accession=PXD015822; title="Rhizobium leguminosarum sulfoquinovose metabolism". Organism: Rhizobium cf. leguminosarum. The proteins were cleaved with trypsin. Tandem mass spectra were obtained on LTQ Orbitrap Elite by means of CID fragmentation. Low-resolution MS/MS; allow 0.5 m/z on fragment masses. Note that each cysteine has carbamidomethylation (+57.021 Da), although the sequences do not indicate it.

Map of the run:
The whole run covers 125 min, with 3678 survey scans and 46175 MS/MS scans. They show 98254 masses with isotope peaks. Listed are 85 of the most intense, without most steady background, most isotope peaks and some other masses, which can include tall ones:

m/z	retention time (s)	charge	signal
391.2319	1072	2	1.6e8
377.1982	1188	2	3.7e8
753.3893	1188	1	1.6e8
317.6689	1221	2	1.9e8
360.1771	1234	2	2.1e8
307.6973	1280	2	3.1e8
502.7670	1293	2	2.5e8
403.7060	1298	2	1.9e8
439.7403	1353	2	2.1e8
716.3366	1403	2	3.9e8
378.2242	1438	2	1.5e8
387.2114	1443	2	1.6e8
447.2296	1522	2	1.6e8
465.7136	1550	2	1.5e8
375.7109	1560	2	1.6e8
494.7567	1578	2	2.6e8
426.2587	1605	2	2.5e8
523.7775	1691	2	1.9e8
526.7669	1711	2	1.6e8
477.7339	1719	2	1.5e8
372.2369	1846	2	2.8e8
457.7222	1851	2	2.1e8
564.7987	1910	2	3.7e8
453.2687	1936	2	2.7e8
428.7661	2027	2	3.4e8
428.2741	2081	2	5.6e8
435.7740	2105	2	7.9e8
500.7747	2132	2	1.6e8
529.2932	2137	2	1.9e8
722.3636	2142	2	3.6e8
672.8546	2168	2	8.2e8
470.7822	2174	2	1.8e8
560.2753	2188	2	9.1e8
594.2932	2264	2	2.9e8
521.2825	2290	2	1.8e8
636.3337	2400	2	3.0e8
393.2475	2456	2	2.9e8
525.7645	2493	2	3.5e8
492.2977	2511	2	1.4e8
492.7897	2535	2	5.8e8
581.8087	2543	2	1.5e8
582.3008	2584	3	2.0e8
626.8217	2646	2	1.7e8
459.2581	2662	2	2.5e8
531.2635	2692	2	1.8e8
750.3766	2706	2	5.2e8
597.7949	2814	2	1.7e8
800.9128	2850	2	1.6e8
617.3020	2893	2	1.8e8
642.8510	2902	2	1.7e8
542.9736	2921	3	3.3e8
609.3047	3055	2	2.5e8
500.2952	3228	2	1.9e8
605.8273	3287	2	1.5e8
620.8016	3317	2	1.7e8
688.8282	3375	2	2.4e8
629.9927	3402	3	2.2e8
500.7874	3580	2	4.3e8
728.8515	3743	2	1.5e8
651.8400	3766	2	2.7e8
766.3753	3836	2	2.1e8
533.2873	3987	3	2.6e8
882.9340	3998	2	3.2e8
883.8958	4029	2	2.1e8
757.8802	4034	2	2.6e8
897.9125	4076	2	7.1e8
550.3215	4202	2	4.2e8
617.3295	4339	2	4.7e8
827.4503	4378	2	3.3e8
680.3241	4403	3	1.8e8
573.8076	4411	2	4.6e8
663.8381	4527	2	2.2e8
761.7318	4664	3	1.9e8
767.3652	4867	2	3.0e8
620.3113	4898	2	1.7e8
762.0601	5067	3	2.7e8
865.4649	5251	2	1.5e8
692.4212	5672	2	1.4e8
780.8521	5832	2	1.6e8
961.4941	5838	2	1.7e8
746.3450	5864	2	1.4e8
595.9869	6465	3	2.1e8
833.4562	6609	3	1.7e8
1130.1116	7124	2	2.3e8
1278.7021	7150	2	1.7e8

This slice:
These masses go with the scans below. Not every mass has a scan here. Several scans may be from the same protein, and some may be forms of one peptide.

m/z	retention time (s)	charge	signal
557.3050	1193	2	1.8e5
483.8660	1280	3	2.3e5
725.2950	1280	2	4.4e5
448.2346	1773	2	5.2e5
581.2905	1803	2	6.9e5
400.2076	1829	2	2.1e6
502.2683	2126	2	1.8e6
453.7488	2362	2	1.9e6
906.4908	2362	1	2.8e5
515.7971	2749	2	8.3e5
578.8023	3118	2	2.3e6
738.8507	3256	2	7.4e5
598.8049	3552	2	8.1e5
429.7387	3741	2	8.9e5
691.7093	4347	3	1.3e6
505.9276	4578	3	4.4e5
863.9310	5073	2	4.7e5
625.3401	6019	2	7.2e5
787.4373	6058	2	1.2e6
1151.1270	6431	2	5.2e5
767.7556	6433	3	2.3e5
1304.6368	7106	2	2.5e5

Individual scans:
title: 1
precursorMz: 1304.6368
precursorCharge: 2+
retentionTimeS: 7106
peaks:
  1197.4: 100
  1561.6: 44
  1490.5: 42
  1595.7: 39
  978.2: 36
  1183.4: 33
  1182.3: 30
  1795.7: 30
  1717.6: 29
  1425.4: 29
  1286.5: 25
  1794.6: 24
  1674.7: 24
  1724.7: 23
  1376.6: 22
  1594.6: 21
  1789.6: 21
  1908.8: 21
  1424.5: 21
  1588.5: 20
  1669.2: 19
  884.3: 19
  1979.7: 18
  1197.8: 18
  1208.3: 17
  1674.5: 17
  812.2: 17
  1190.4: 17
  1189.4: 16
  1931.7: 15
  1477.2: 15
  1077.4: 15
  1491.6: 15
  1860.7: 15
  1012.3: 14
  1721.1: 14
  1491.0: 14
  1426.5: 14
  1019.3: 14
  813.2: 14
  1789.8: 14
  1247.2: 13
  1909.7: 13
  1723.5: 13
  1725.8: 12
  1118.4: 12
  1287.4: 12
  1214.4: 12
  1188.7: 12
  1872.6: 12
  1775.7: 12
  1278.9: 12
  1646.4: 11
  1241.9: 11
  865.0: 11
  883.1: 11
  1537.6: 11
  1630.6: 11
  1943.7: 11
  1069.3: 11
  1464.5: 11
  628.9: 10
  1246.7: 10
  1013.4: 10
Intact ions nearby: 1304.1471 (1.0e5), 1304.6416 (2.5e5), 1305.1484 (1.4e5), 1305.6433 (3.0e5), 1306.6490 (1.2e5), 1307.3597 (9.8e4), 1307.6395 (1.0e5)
Annotation: 865.0 [y7] | 978.2 [y8] | 1077.4 [y9] | 1190.4 [y10] | 1376.6 [y12] | 1490.5 [y13] | 1561.6 [y14] | 1674.7 [y15] | 1789.6 [y16] | 1860.7 [y17] | 1012.3 [y18++] | 1197.4 [y22++] | 1118.4 [b11] | 1630.6 [b16] | 1872.6 [b18] | 1943.7 [b19] | 1214.4 [b12-H2O] | 1286.5 [b13-NH3] | 1019.3 [a10] | 1287.4 [b13-NH3 13C]
Assignment: ITPSADYADLANADLVIEAVFEDR 99%

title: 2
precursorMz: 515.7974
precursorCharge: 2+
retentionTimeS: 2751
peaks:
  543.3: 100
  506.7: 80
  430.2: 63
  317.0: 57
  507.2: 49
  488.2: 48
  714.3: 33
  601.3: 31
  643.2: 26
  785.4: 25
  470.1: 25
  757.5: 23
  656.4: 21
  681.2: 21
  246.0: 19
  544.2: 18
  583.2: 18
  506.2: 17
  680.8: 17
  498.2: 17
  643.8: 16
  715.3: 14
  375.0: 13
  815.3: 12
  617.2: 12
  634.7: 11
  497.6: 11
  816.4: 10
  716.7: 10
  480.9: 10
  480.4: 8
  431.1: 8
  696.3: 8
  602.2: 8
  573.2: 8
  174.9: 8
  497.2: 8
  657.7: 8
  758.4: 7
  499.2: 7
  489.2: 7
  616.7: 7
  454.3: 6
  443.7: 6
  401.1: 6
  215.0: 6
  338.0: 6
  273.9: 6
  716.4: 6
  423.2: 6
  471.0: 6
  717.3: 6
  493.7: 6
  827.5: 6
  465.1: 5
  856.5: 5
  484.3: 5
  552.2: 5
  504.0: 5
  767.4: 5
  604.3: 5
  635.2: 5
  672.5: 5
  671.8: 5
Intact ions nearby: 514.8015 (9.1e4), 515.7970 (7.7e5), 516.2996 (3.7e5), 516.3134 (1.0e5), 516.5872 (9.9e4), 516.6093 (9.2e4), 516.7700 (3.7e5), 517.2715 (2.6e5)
Annotation: 317.0 [y3] | 430.2 [y4] | 543.3 [y5] | 656.4 [y6] | 757.5 [y7] | 443.7 [y8++] | 375.0 [b4] | 488.2 [b5] | 601.3 [b6] | 714.3 [b7] | 785.4 [b8] | 856.5 [b9] | 470.1 [b5-H2O] | 583.2 [b6-H2O] | 696.3 [b7-H2O] | 767.4 [b8-H2O] | 246.0 [a3 or y2] | 506.7 [precursor-H2O++] | 431.1 [y4 13C] | 471.0 [b5-H2O 13C] | 489.2 [b5 13C] | 544.2 [y5 13C] | 602.2 [b6 13C] | 715.3 [b7 13C] | 758.4 [y7 13C]
Assignment: SGETLLIAAR 99%

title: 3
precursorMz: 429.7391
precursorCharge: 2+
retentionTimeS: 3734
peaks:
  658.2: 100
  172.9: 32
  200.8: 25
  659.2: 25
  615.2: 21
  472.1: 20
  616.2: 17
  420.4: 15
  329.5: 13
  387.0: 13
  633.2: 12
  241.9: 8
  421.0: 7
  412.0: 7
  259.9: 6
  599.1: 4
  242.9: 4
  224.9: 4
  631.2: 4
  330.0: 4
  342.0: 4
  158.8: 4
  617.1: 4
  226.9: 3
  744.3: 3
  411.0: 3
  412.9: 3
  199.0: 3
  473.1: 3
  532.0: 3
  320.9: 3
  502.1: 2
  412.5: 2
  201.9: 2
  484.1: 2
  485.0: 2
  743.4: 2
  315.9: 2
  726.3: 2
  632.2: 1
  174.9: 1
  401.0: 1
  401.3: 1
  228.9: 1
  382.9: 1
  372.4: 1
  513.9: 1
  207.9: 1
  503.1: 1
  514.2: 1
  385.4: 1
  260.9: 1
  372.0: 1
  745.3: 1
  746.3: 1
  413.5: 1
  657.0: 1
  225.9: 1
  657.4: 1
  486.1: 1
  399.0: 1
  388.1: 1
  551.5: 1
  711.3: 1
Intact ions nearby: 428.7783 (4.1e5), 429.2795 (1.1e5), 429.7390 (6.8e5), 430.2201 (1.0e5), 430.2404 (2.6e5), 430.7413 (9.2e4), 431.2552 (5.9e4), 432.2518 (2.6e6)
Annotation: 259.9 [y2] | 472.1 [y4] | 658.2 [y5] | 329.5 [y5++] | 200.8 [b2] | 387.0 [b3] | 599.1 [b5] | 172.9 [a2] | 420.4 [precursor-H2O++] | 158.8 [W immonium] | 388.1 [b3 13C] | 473.1 [y4 13C] | 659.2 [y5 13C]
Assignment: SLWPDLK 65%

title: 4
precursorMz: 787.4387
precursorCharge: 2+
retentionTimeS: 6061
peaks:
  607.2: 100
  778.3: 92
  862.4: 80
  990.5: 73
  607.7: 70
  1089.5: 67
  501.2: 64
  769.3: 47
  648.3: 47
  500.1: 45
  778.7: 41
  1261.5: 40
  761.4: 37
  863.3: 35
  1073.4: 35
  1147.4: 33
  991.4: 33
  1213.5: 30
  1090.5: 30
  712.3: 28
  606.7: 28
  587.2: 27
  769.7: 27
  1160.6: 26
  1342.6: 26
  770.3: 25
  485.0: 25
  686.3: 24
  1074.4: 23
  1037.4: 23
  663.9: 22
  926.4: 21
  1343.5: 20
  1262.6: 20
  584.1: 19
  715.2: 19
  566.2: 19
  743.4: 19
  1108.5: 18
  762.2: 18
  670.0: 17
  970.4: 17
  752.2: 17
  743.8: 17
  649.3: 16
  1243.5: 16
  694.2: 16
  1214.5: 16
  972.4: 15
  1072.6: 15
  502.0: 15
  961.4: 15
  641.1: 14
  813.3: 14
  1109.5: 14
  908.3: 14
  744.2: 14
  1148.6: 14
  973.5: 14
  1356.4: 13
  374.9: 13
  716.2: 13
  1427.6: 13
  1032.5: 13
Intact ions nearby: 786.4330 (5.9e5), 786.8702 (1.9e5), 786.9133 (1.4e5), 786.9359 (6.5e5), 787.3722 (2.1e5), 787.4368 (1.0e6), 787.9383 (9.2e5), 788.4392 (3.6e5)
Annotation: 501.2 [y5] | 648.3 [y6] | 761.4 [y7] | 862.4 [y8] | 990.5 [y9] | 1089.5 [y10] | 1160.6 [y11] | 1261.5 [y12] | 743.8 [y14++] | 485.0 [b5] | 584.1 [b6] | 712.3 [b7] | 813.3 [b8] | 926.4 [b9] | 1073.4 [b10] | 1243.5 [b12] | 1342.6 [b13] | 972.4 [y9-H2O] | 566.2 [b6-H2O] | 694.2 [b7-H2O] | 908.3 [b9-H2O] | 778.3 [precursor-H2O++] | 502.0 [y5 13C] | 649.3 [y6 13C] | 762.2 [y7 13C] | 863.3 [y8 13C] | 991.4 [y9 13C] | 1074.4 [b10 13C] | 1090.5 [y10 13C] | 1262.6 [y12 13C] | 1343.5 [b13 13C]
Assignment: SPQTAVQTLFGLVGR 99%

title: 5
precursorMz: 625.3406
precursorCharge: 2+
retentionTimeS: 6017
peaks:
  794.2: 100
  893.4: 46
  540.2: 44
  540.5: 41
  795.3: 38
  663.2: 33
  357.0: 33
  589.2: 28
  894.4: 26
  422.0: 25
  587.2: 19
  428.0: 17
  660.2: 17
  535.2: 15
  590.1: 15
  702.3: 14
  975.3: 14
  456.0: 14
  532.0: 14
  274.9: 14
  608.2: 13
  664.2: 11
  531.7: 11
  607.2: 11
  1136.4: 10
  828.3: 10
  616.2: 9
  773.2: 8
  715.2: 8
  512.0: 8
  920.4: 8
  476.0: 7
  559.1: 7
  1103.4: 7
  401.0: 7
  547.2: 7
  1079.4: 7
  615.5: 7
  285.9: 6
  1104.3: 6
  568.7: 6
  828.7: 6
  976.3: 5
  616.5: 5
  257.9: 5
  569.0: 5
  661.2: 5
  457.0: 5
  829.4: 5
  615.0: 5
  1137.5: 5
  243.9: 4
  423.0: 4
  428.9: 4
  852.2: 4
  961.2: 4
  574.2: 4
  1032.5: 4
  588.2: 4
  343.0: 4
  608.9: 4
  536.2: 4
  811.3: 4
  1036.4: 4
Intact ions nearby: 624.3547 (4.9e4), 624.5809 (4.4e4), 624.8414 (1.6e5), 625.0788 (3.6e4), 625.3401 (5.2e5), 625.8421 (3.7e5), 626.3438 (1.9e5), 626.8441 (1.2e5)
Annotation: 274.9 [y3] | 422.0 [y4] | 535.2 [y5] | 663.2 [y6] | 794.2 [y7] | 893.4 [y8] | 1079.4 [y9] | 540.2 [y9++] | 1136.4 [y10] | 568.7 [y10++] | 357.0 [b3] | 456.0 [b4] | 587.2 [b5] | 715.2 [b6] | 828.3 [b7] | 975.3 [b8] | 1103.4 [b10] | 257.9 [y3-NH3] | 569.0 [b5-H2O] | 811.3 [b7-NH3] | 428.0 [a4] | 616.2 [precursor-H2O++] | 423.0 [y4 13C] | 457.0 [b4 13C] | 536.2 [y5 13C] | 588.2 [b5 13C] | 664.2 [y6 13C] | 795.3 [y7 13C] | 894.4 [y8 13C] | 976.3 [b8 13C] | 1137.5 [y10 13C]
Assignment: LGWVMQLFGAK 99%

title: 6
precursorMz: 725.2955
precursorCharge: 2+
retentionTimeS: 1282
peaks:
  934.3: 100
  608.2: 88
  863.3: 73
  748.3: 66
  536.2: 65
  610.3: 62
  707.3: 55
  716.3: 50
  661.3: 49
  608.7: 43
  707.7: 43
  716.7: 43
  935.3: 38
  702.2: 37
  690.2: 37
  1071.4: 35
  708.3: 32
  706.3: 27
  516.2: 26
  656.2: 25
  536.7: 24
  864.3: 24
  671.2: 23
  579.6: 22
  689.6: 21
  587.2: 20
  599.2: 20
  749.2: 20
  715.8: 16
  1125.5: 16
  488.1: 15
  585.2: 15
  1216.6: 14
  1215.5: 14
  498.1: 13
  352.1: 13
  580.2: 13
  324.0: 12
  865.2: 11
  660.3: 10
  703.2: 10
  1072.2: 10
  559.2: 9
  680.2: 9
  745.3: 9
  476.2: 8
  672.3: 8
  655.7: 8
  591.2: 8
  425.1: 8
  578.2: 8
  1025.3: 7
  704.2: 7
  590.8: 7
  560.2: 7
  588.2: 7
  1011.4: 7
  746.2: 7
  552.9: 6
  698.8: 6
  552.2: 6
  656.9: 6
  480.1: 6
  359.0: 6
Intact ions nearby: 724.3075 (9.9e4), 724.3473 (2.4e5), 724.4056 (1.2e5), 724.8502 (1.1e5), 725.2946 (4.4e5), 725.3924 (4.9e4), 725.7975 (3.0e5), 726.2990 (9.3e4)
Annotation: 425.1 [y3] | 585.2 [y4] | 748.3 [y5] | 863.3 [y6] | 934.3 [y7] | 1071.4 [y8] | 536.2 [y8++] | 579.6 [y9++] | 1215.5 [y10] | 608.2 [y10++] | 690.2 [y11++] | 516.2 [b5] | 587.2 [b6] | 702.2 [b7] | 1025.3 [b9] | 498.1 [b5-H2O] | 488.1 [a5] | 559.2 [a6] | 716.3 [precursor-H2O++] | 588.2 [b6 13C] | 703.2 [b7 13C] | 749.2 [y5 13C] | 864.3 [y6 13C] | 935.3 [y7 13C] | 1072.2 [y8 13C]
Assignment: AYGSHADYCYSR 99%

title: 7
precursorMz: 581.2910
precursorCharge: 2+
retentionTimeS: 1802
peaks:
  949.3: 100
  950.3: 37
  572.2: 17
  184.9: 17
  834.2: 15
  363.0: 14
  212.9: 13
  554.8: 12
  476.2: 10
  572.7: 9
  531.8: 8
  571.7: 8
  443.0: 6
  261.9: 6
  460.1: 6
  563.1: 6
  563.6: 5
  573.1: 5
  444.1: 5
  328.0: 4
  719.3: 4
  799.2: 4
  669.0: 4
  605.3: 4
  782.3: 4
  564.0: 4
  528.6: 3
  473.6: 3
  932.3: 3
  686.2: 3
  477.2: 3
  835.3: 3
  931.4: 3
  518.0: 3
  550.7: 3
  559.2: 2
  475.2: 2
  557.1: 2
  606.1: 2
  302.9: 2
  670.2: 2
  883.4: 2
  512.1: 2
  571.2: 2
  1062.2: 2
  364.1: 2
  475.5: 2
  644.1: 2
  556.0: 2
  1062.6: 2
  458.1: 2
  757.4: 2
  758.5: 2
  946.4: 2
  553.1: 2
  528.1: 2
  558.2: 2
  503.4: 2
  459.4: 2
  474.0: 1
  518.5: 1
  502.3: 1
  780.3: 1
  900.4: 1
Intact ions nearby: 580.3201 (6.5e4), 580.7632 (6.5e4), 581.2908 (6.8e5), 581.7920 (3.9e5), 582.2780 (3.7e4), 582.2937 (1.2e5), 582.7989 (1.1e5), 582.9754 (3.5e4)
Annotation: 261.9 [y2] | 363.0 [y3] | 476.2 [y4] | 605.3 [y5] | 719.3 [y6] | 834.2 [y7] | 949.3 [y8] | 475.2 [y8++] | 531.8 [y9++] | 212.9 [b2] | 328.0 [b3] | 443.0 [b4] | 557.1 [b5] | 686.2 [b6] | 799.2 [b7] | 931.4 [y8-H2O] | 932.3 [y8-NH3] | 669.0 [b6-NH3] | 782.3 [b7-NH3] | 883.4 [b8-NH3] | 572.2 [precursor-H2O++] | 364.1 [y3 13C] | 477.2 [y4 13C] | 670.2 [b6-NH3 13C] | 835.3 [y7 13C] | 950.3 [y8 13C]
Assignment: VIDDNELTSR 99%

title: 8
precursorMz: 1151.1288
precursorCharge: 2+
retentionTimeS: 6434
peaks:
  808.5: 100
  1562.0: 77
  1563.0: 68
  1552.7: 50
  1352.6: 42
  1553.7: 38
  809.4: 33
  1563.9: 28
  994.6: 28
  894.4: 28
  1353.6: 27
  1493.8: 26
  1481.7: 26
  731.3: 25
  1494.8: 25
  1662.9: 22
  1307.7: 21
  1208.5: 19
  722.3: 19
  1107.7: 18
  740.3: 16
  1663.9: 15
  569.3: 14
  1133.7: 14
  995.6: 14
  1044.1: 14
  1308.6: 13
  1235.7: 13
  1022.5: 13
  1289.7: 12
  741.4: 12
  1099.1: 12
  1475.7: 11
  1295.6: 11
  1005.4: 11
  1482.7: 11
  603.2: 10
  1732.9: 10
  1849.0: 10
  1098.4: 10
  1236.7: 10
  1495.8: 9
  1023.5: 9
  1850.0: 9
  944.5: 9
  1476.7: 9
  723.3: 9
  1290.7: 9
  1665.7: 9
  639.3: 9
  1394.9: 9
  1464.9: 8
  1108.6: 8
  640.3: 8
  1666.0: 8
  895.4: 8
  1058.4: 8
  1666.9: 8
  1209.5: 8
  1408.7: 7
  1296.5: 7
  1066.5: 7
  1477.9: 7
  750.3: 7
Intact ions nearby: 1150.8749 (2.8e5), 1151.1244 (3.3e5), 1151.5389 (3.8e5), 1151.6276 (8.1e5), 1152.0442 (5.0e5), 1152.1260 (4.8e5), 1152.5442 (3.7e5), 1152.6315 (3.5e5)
Annotation: 569.3 [y5] | 808.5 [y8] | 994.6 [y9] | 1107.7 [y10] | 1235.7 [y11] | 1464.9 [y14] | 1562.0 [y15] | 1662.9 [y16] | 1849.0 [y17] | 639.3 [b7] | 740.3 [b8] | 995.6 [b11] | 1066.5 [b12] | 1307.7 [b14] | 1493.8 [b15] | 1732.9 [b18] | 1475.7 [b15-H2O] | 1289.7 [b14-H2O or y12-NH3] | 809.4 [y8 13C] | 1108.6 [y10 13C] | 1236.7 [y11 13C] | 1308.6 [b14 13C] | 1494.8 [b15 13C] | 1563.0 [y15 13C] | 1663.9 [y16 13C] | 1850.0 [y17 13C]
Assignment: APGGGIWTPASAQLWPAAPAILR 99%

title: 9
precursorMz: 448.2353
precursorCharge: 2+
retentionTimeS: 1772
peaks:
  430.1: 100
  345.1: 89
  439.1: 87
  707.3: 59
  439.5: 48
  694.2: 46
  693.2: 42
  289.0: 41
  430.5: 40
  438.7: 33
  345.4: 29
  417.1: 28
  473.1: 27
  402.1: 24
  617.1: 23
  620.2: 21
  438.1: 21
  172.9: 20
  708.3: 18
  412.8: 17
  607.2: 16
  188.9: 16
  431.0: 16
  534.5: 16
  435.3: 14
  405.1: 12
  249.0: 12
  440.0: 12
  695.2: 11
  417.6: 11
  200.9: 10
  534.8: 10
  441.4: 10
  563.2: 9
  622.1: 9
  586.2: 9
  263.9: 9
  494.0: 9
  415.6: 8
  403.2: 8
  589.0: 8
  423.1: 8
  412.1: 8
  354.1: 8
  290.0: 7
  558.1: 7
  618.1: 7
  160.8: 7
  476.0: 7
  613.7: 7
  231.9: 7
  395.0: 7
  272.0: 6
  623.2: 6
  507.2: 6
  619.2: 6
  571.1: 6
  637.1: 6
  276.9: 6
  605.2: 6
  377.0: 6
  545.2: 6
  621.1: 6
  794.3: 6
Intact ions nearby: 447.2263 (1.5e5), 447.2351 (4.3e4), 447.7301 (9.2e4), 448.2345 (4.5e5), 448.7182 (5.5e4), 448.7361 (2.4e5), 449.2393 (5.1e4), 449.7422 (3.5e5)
Annotation: 231.9 [y2] | 289.0 [y3] | 402.1 [y4] | 473.1 [y5] | 620.2 [y6] | 707.3 [y7] | 354.1 [y7++] | 794.3 [y8] | 188.9 [b2] | 423.1 [b4] | 494.0 [b5] | 607.2 [b6] | 272.0 [y3-NH3] | 405.1 [b4-H2O] | 476.0 [b5-H2O] | 395.0 [a4] | 439.1 [precursor-H2O++] | 403.2 [y4 13C] | 621.1 [y6 13C] | 708.3 [y7 13C]
Assignment: TSSFALGGR 99%

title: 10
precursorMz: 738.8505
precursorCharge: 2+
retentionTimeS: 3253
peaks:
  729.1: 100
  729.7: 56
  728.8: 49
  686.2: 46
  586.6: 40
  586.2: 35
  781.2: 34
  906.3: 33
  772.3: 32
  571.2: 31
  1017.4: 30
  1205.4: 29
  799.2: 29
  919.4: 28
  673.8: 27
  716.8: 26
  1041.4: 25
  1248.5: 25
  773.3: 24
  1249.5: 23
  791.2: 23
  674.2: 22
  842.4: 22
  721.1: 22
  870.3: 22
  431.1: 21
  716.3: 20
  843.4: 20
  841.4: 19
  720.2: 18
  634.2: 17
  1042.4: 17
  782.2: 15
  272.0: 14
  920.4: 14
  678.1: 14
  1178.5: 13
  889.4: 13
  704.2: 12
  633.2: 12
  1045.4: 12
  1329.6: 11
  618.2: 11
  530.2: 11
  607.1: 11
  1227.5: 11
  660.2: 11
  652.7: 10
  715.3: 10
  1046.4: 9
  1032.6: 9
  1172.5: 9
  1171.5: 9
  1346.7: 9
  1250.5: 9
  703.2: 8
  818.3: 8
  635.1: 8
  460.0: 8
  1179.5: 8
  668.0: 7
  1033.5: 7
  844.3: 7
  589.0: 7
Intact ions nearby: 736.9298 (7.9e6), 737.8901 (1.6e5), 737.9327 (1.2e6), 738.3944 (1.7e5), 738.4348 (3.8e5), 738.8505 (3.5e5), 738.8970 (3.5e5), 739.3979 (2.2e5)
Annotation: 272.0 [y2] | 571.2 [y5] | 686.2 [y6] | 799.2 [y7] | 870.3 [y8] | 1017.4 [y9] | 460.0 [b5] | 607.1 [b6] | 678.1 [b7] | 791.2 [b8] | 906.3 [b9] | 1205.4 [b12] | 1171.5 [y11-H2O] | 586.2 [y11-H2O++] | 589.0 [b6-H2O] | 660.2 [b7-H2O] | 729.7 [precursor-H2O++]
Assignment: SAETAFALDPSDPR 99%

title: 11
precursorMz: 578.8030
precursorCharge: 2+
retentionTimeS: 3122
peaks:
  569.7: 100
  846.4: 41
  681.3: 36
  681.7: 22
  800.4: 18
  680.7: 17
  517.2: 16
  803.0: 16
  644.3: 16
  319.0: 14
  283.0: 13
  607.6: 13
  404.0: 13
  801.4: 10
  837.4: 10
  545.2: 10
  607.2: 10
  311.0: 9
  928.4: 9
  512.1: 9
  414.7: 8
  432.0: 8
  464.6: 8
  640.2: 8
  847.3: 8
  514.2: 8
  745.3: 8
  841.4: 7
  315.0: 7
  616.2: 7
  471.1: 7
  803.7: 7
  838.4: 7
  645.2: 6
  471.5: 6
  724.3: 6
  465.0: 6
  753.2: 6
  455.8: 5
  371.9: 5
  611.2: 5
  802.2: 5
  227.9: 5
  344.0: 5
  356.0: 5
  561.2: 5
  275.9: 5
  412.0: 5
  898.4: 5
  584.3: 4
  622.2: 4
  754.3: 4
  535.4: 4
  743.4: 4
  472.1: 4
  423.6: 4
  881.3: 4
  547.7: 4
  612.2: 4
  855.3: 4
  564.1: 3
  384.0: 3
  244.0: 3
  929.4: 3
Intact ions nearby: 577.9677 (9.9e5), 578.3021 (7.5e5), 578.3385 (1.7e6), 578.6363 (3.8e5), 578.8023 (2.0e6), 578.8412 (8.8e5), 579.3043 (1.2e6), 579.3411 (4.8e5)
Annotation: 404.0 [y3] | 517.2 [y4] | 616.2 [y5] | 745.3 [y6] | 846.4 [y7] | 423.6 [y7++] | 311.0 [b2] | 412.0 [b3] | 640.2 [b5] | 753.2 [b6] | 881.3 [b7] | 414.7 [y7-H2O++] | 622.2 [b5-H2O] | 283.0 [a2] | 384.0 [a3] | 569.7 [precursor-H2O++] | 847.3 [y7 13C]
Assignment: YFTEVLQTR 99%

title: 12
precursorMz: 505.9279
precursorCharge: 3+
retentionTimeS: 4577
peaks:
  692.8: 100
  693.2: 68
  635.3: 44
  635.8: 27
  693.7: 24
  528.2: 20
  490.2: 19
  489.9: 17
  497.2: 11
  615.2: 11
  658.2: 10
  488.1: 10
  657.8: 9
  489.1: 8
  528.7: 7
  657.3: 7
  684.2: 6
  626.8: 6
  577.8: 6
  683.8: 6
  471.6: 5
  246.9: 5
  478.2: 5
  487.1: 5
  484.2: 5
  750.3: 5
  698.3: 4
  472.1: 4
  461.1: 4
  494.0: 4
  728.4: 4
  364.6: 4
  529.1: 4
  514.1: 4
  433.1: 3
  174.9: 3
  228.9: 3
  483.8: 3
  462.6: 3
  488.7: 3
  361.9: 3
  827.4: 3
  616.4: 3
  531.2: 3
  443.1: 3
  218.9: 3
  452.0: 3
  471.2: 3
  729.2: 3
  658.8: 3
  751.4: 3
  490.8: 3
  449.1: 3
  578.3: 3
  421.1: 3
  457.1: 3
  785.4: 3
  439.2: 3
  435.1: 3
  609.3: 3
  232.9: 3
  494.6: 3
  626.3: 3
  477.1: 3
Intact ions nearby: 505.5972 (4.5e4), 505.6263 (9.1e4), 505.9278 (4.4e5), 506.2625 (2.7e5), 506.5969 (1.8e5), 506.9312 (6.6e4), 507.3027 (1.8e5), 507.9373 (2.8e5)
Annotation: 615.2 [y5] | 728.4 [y6] | 528.2 [y9++] | 635.3 [y11++] | 692.8 [y12++] | 461.1 [b4] | 497.2 [y4-NH3] | 616.4 [y5 13C]
Assignment: MDDVLTILTHTEK 99%

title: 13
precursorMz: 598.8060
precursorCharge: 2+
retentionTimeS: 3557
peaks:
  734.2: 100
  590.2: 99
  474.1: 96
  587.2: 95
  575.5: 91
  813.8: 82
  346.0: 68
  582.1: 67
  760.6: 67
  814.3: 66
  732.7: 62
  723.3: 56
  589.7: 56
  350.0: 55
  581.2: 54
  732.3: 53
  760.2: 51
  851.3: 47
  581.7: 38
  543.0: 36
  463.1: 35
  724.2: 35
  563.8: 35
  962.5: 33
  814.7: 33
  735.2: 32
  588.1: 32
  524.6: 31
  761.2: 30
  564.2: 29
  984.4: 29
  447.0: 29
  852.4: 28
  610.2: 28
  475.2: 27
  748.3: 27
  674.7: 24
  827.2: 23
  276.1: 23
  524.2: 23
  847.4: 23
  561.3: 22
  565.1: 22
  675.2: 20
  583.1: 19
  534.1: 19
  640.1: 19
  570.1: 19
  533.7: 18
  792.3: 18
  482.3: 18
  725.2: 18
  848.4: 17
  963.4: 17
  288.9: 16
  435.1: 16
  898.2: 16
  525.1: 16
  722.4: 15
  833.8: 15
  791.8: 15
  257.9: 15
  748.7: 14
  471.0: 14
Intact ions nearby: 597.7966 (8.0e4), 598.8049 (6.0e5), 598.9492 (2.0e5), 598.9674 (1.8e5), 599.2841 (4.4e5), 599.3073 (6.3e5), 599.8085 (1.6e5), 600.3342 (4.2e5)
Annotation: 288.9 [y2] | 346.0 [y3] | 474.1 [y4] | 587.2 [y5] | 734.2 [y6] | 847.4 [y7] | 962.5 [y8] | 350.0 [b3] | 463.1 [b4] | 610.2 [b5] | 723.3 [b6] | 851.3 [b7] | 570.1 [y5-NH3] | 435.1 [a4] | 589.7 [precursor-H2O++] | 475.2 [y4 13C] | 588.1 [y5 13C] | 735.2 [y6 13C] | 852.4 [b7 13C] | 963.4 [y8 13C]
Assignment: AYDLFLQGNR 99%

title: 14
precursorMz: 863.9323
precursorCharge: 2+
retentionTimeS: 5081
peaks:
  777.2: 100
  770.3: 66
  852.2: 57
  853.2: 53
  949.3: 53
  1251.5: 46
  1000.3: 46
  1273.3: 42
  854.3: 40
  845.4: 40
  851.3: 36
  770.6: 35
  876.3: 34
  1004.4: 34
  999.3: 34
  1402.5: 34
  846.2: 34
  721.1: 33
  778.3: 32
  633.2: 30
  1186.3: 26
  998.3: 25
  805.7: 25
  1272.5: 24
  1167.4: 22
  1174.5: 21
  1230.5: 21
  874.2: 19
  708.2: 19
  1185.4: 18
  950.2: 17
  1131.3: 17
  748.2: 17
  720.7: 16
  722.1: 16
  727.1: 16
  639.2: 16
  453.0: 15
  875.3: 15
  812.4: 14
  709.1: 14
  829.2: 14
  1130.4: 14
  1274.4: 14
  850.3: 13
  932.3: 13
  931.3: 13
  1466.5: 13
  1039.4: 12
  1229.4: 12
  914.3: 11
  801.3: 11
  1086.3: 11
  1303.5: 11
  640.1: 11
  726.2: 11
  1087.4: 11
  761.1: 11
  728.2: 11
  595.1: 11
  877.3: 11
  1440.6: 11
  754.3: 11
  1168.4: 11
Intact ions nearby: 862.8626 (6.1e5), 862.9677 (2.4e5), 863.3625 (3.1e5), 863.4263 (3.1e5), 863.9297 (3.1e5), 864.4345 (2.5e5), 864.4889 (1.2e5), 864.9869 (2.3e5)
Annotation: 777.2 [y7] | 876.3 [y8] | 1004.4 [y9] | 1174.5 [y11] | 1303.5 [y12] | 850.3 [b7] | 949.3 [b8] | 931.3 [b8-H2O] | 932.3 [b8-NH3] | 1466.5 [b13 or y13] | 778.3 [y7 13C] | 877.3 [y8 13C] | 950.2 [b8 13C]
Assignment: CVYEGLQVPFDTGLK at M+1 75%

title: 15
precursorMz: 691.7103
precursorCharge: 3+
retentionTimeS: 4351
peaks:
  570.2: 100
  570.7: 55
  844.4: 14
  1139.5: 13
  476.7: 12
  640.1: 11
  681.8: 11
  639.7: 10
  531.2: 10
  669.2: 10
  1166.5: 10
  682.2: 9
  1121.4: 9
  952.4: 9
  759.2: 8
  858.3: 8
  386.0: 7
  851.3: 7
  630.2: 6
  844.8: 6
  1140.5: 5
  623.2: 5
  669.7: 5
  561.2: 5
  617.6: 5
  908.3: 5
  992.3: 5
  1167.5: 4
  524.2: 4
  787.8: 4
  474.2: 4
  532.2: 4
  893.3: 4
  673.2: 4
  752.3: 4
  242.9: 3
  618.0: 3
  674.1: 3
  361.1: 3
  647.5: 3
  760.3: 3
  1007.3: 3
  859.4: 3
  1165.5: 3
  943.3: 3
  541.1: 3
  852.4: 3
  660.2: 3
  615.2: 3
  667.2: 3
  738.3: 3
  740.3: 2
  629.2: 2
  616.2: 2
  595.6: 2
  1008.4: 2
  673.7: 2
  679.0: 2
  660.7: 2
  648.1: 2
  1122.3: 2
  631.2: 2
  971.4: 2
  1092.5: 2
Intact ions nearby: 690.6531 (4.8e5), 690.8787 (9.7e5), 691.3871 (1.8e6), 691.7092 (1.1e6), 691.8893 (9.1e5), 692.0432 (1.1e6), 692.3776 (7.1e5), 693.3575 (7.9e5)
Annotation: 386.0 [y4] | 740.3 [y7] | 952.4 [y9] | 476.7 [y9++] | 640.1 [y12++] | 893.3 [b8] | 992.3 [b9] | 1121.4 [b10] | 561.2 [b10++] | 667.2 [b12++] | 787.8 [b14++] | 844.4 [b15++] | 648.1 [b6-H2O] | 1122.3 [b10 13C]
Assignment: AMNLVHQVVEPDQLIPAAK 90%

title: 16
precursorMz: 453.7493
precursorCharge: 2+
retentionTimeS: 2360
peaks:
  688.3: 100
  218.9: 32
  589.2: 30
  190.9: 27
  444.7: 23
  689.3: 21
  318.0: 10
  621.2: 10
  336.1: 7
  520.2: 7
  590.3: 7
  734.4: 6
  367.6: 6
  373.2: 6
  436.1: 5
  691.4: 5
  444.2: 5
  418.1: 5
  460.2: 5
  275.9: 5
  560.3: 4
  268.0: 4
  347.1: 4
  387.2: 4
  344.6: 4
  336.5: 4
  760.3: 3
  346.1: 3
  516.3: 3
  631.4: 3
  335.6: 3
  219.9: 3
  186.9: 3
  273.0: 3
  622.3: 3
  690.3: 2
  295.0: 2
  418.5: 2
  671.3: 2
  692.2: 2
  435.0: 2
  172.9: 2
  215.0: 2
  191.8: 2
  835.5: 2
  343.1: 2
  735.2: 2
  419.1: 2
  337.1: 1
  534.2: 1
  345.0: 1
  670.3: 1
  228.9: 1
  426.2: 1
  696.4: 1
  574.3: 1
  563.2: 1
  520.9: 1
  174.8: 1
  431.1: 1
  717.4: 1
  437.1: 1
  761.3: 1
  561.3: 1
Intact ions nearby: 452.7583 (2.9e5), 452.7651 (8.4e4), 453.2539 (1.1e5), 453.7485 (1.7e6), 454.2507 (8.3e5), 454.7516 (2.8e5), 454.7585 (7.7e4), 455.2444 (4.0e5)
Annotation: 275.9 [y2] | 347.1 [y3] | 460.2 [y4] | 589.2 [y5] | 688.3 [y6] | 344.6 [y6++] | 418.1 [y7++] | 218.9 [b2] | 318.0 [b3] | 560.3 [b5] | 631.4 [b6] | 760.3 [b7] | 190.9 [a2] | 444.7 [precursor-H2O++] | 561.3 [b5 13C] | 590.3 [y5 13C] | 689.3 [y6 13C] | 761.3 [b7 13C]
Assignment: AFVELAEK 99%

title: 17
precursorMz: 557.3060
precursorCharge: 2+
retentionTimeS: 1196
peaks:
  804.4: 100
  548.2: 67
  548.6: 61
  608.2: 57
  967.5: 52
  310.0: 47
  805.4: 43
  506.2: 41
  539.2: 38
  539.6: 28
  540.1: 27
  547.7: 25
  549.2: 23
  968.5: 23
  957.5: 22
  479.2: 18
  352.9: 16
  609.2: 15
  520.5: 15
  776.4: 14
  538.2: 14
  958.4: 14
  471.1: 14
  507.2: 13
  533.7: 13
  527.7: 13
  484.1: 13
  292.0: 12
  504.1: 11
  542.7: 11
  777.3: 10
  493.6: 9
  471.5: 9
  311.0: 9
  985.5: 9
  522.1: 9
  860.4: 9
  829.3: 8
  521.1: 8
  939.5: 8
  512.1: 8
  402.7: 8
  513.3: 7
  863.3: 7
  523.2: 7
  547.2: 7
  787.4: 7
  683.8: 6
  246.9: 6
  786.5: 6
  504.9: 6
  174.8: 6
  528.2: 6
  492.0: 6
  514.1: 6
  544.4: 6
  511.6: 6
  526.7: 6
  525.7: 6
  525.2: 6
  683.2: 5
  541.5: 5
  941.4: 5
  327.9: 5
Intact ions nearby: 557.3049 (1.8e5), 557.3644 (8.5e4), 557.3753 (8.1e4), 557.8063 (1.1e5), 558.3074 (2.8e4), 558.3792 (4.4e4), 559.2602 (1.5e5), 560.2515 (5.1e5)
Annotation: 310.0 [y2] | 506.2 [y4] | 860.4 [y8] | 957.5 [y9] | 479.2 [b5] | 608.2 [b6] | 804.4 [b8] | 967.5 [b9] | 292.0 [y2-H2O] | 786.5 [b8-H2O] | 787.4 [b8-NH3] | 776.4 [a8] | 548.2 [precursor-H2O++] | 507.2 [y4 13C] | 609.2 [b6 13C] | 805.4 [b8 13C] | 958.4 [y9 13C] | 968.5 [b9 13C]
Assignment: RPPGAEPVYK 95%

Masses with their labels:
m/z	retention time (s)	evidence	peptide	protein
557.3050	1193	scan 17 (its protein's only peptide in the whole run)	RPPGAEPVYK	Acyl-phosphate glycerol 3-phosphate acyltransferase (A0A179BT89) (rests on one peptide)
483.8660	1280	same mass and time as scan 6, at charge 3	AYGSHADYCYSR	Lectin-like protein BA14k (A0A6P0B0Y2)
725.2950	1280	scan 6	AYGSHADYCYSR	Lectin-like protein BA14k (A0A6P0B0Y2)
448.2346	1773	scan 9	TSSFALGGR	Guanylate cyclase domain-containing protein (A0A4Q1U3V3)
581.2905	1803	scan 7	VIDDNELTSR	Guanylate cyclase domain-containing protein (A0A4Q1U3V3)
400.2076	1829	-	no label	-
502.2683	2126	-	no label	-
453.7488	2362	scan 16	AFVELAEK	3-hydroxyacyl-CoA dehydrogenase (A0A1L3ZCJ7)
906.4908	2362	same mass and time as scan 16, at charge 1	AFVELAEK	3-hydroxyacyl-CoA dehydrogenase (A0A1L3ZCJ7)
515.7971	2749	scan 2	SGETLLIAAR	ybgC
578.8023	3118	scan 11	YFTEVLQTR	3-hydroxyacyl-CoA dehydrogenase (A0A1L3ZCJ7)
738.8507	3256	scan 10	SAETAFALDPSDPR	Guanylate cyclase domain-containing protein (A0A4Q1U3V3)
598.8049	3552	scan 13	AYDLFLQGNR	Guanylate cyclase domain-containing protein (A0A4Q1U3V3)
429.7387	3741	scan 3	SLWPDLK (uncertain)	3-hydroxyacyl-CoA dehydrogenase (A0A1L3ZCJ7), if the peptide is right
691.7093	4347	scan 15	AMNLVHQVVEPDQLIPAAK	3-hydroxyacyl-CoA dehydrogenase (A0A1L3ZCJ7)
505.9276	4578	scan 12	MDDVLTILTHTEK	ybgC
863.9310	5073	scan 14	CVYEGLQVPFDTGLK at M+1 (uncertain)	3-hydroxyacyl-CoA dehydrogenase (A0A1L3ZCJ7), if the peptide is right
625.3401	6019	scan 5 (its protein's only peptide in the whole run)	LGWVMQLFGAK	Sugar ABC transporter permease (A0A154IFE8) (rests on one peptide)
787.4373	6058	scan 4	SPQTAVQTLFGLVGR	a variant or close relative of 3-hydroxyacyl-CoA dehydrogenase (A0A1L3ZCJ7)
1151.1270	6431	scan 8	APGGGIWTPASAQLWPAAPAILR	3-hydroxyacyl-CoA dehydrogenase (A0A1L3ZCJ7)
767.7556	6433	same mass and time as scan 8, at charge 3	APGGGIWTPASAQLWPAAPAILR	3-hydroxyacyl-CoA dehydrogenase (A0A1L3ZCJ7)
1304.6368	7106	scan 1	ITPSADYADLANADLVIEAVFEDR	3-hydroxyacyl-CoA dehydrogenase (A0A1L3ZCJ7)

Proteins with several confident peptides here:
- Scans 1, 4, 8, 11, 15 and 16: 6 peptides of 3-hydroxyacyl-CoA dehydrogenase (BMW22_18745, A0A1L3ZCJ7, Rhizobium leguminosarum) or of its close relatives. Scans 3 and 14 may belong here too.
- Scans 2 and 12: 2 peptides of 4-hydroxybenzoyl-CoA thioesterase (ybgC, A0A179BSL5, Rhizobium leguminosarum). These scans cover residues 86-98 and 112-121 of its 151 residues.
- Scans 7, 9, 10 and 13: 4 peptides of Guanylate cyclase domain-containing protein (B5P46_14515, A0A4Q1U3V3, Rhizobium leguminosarum). These scans cover residues 245-253, 327-336, 345-354 and 417-430 of its 608 residues.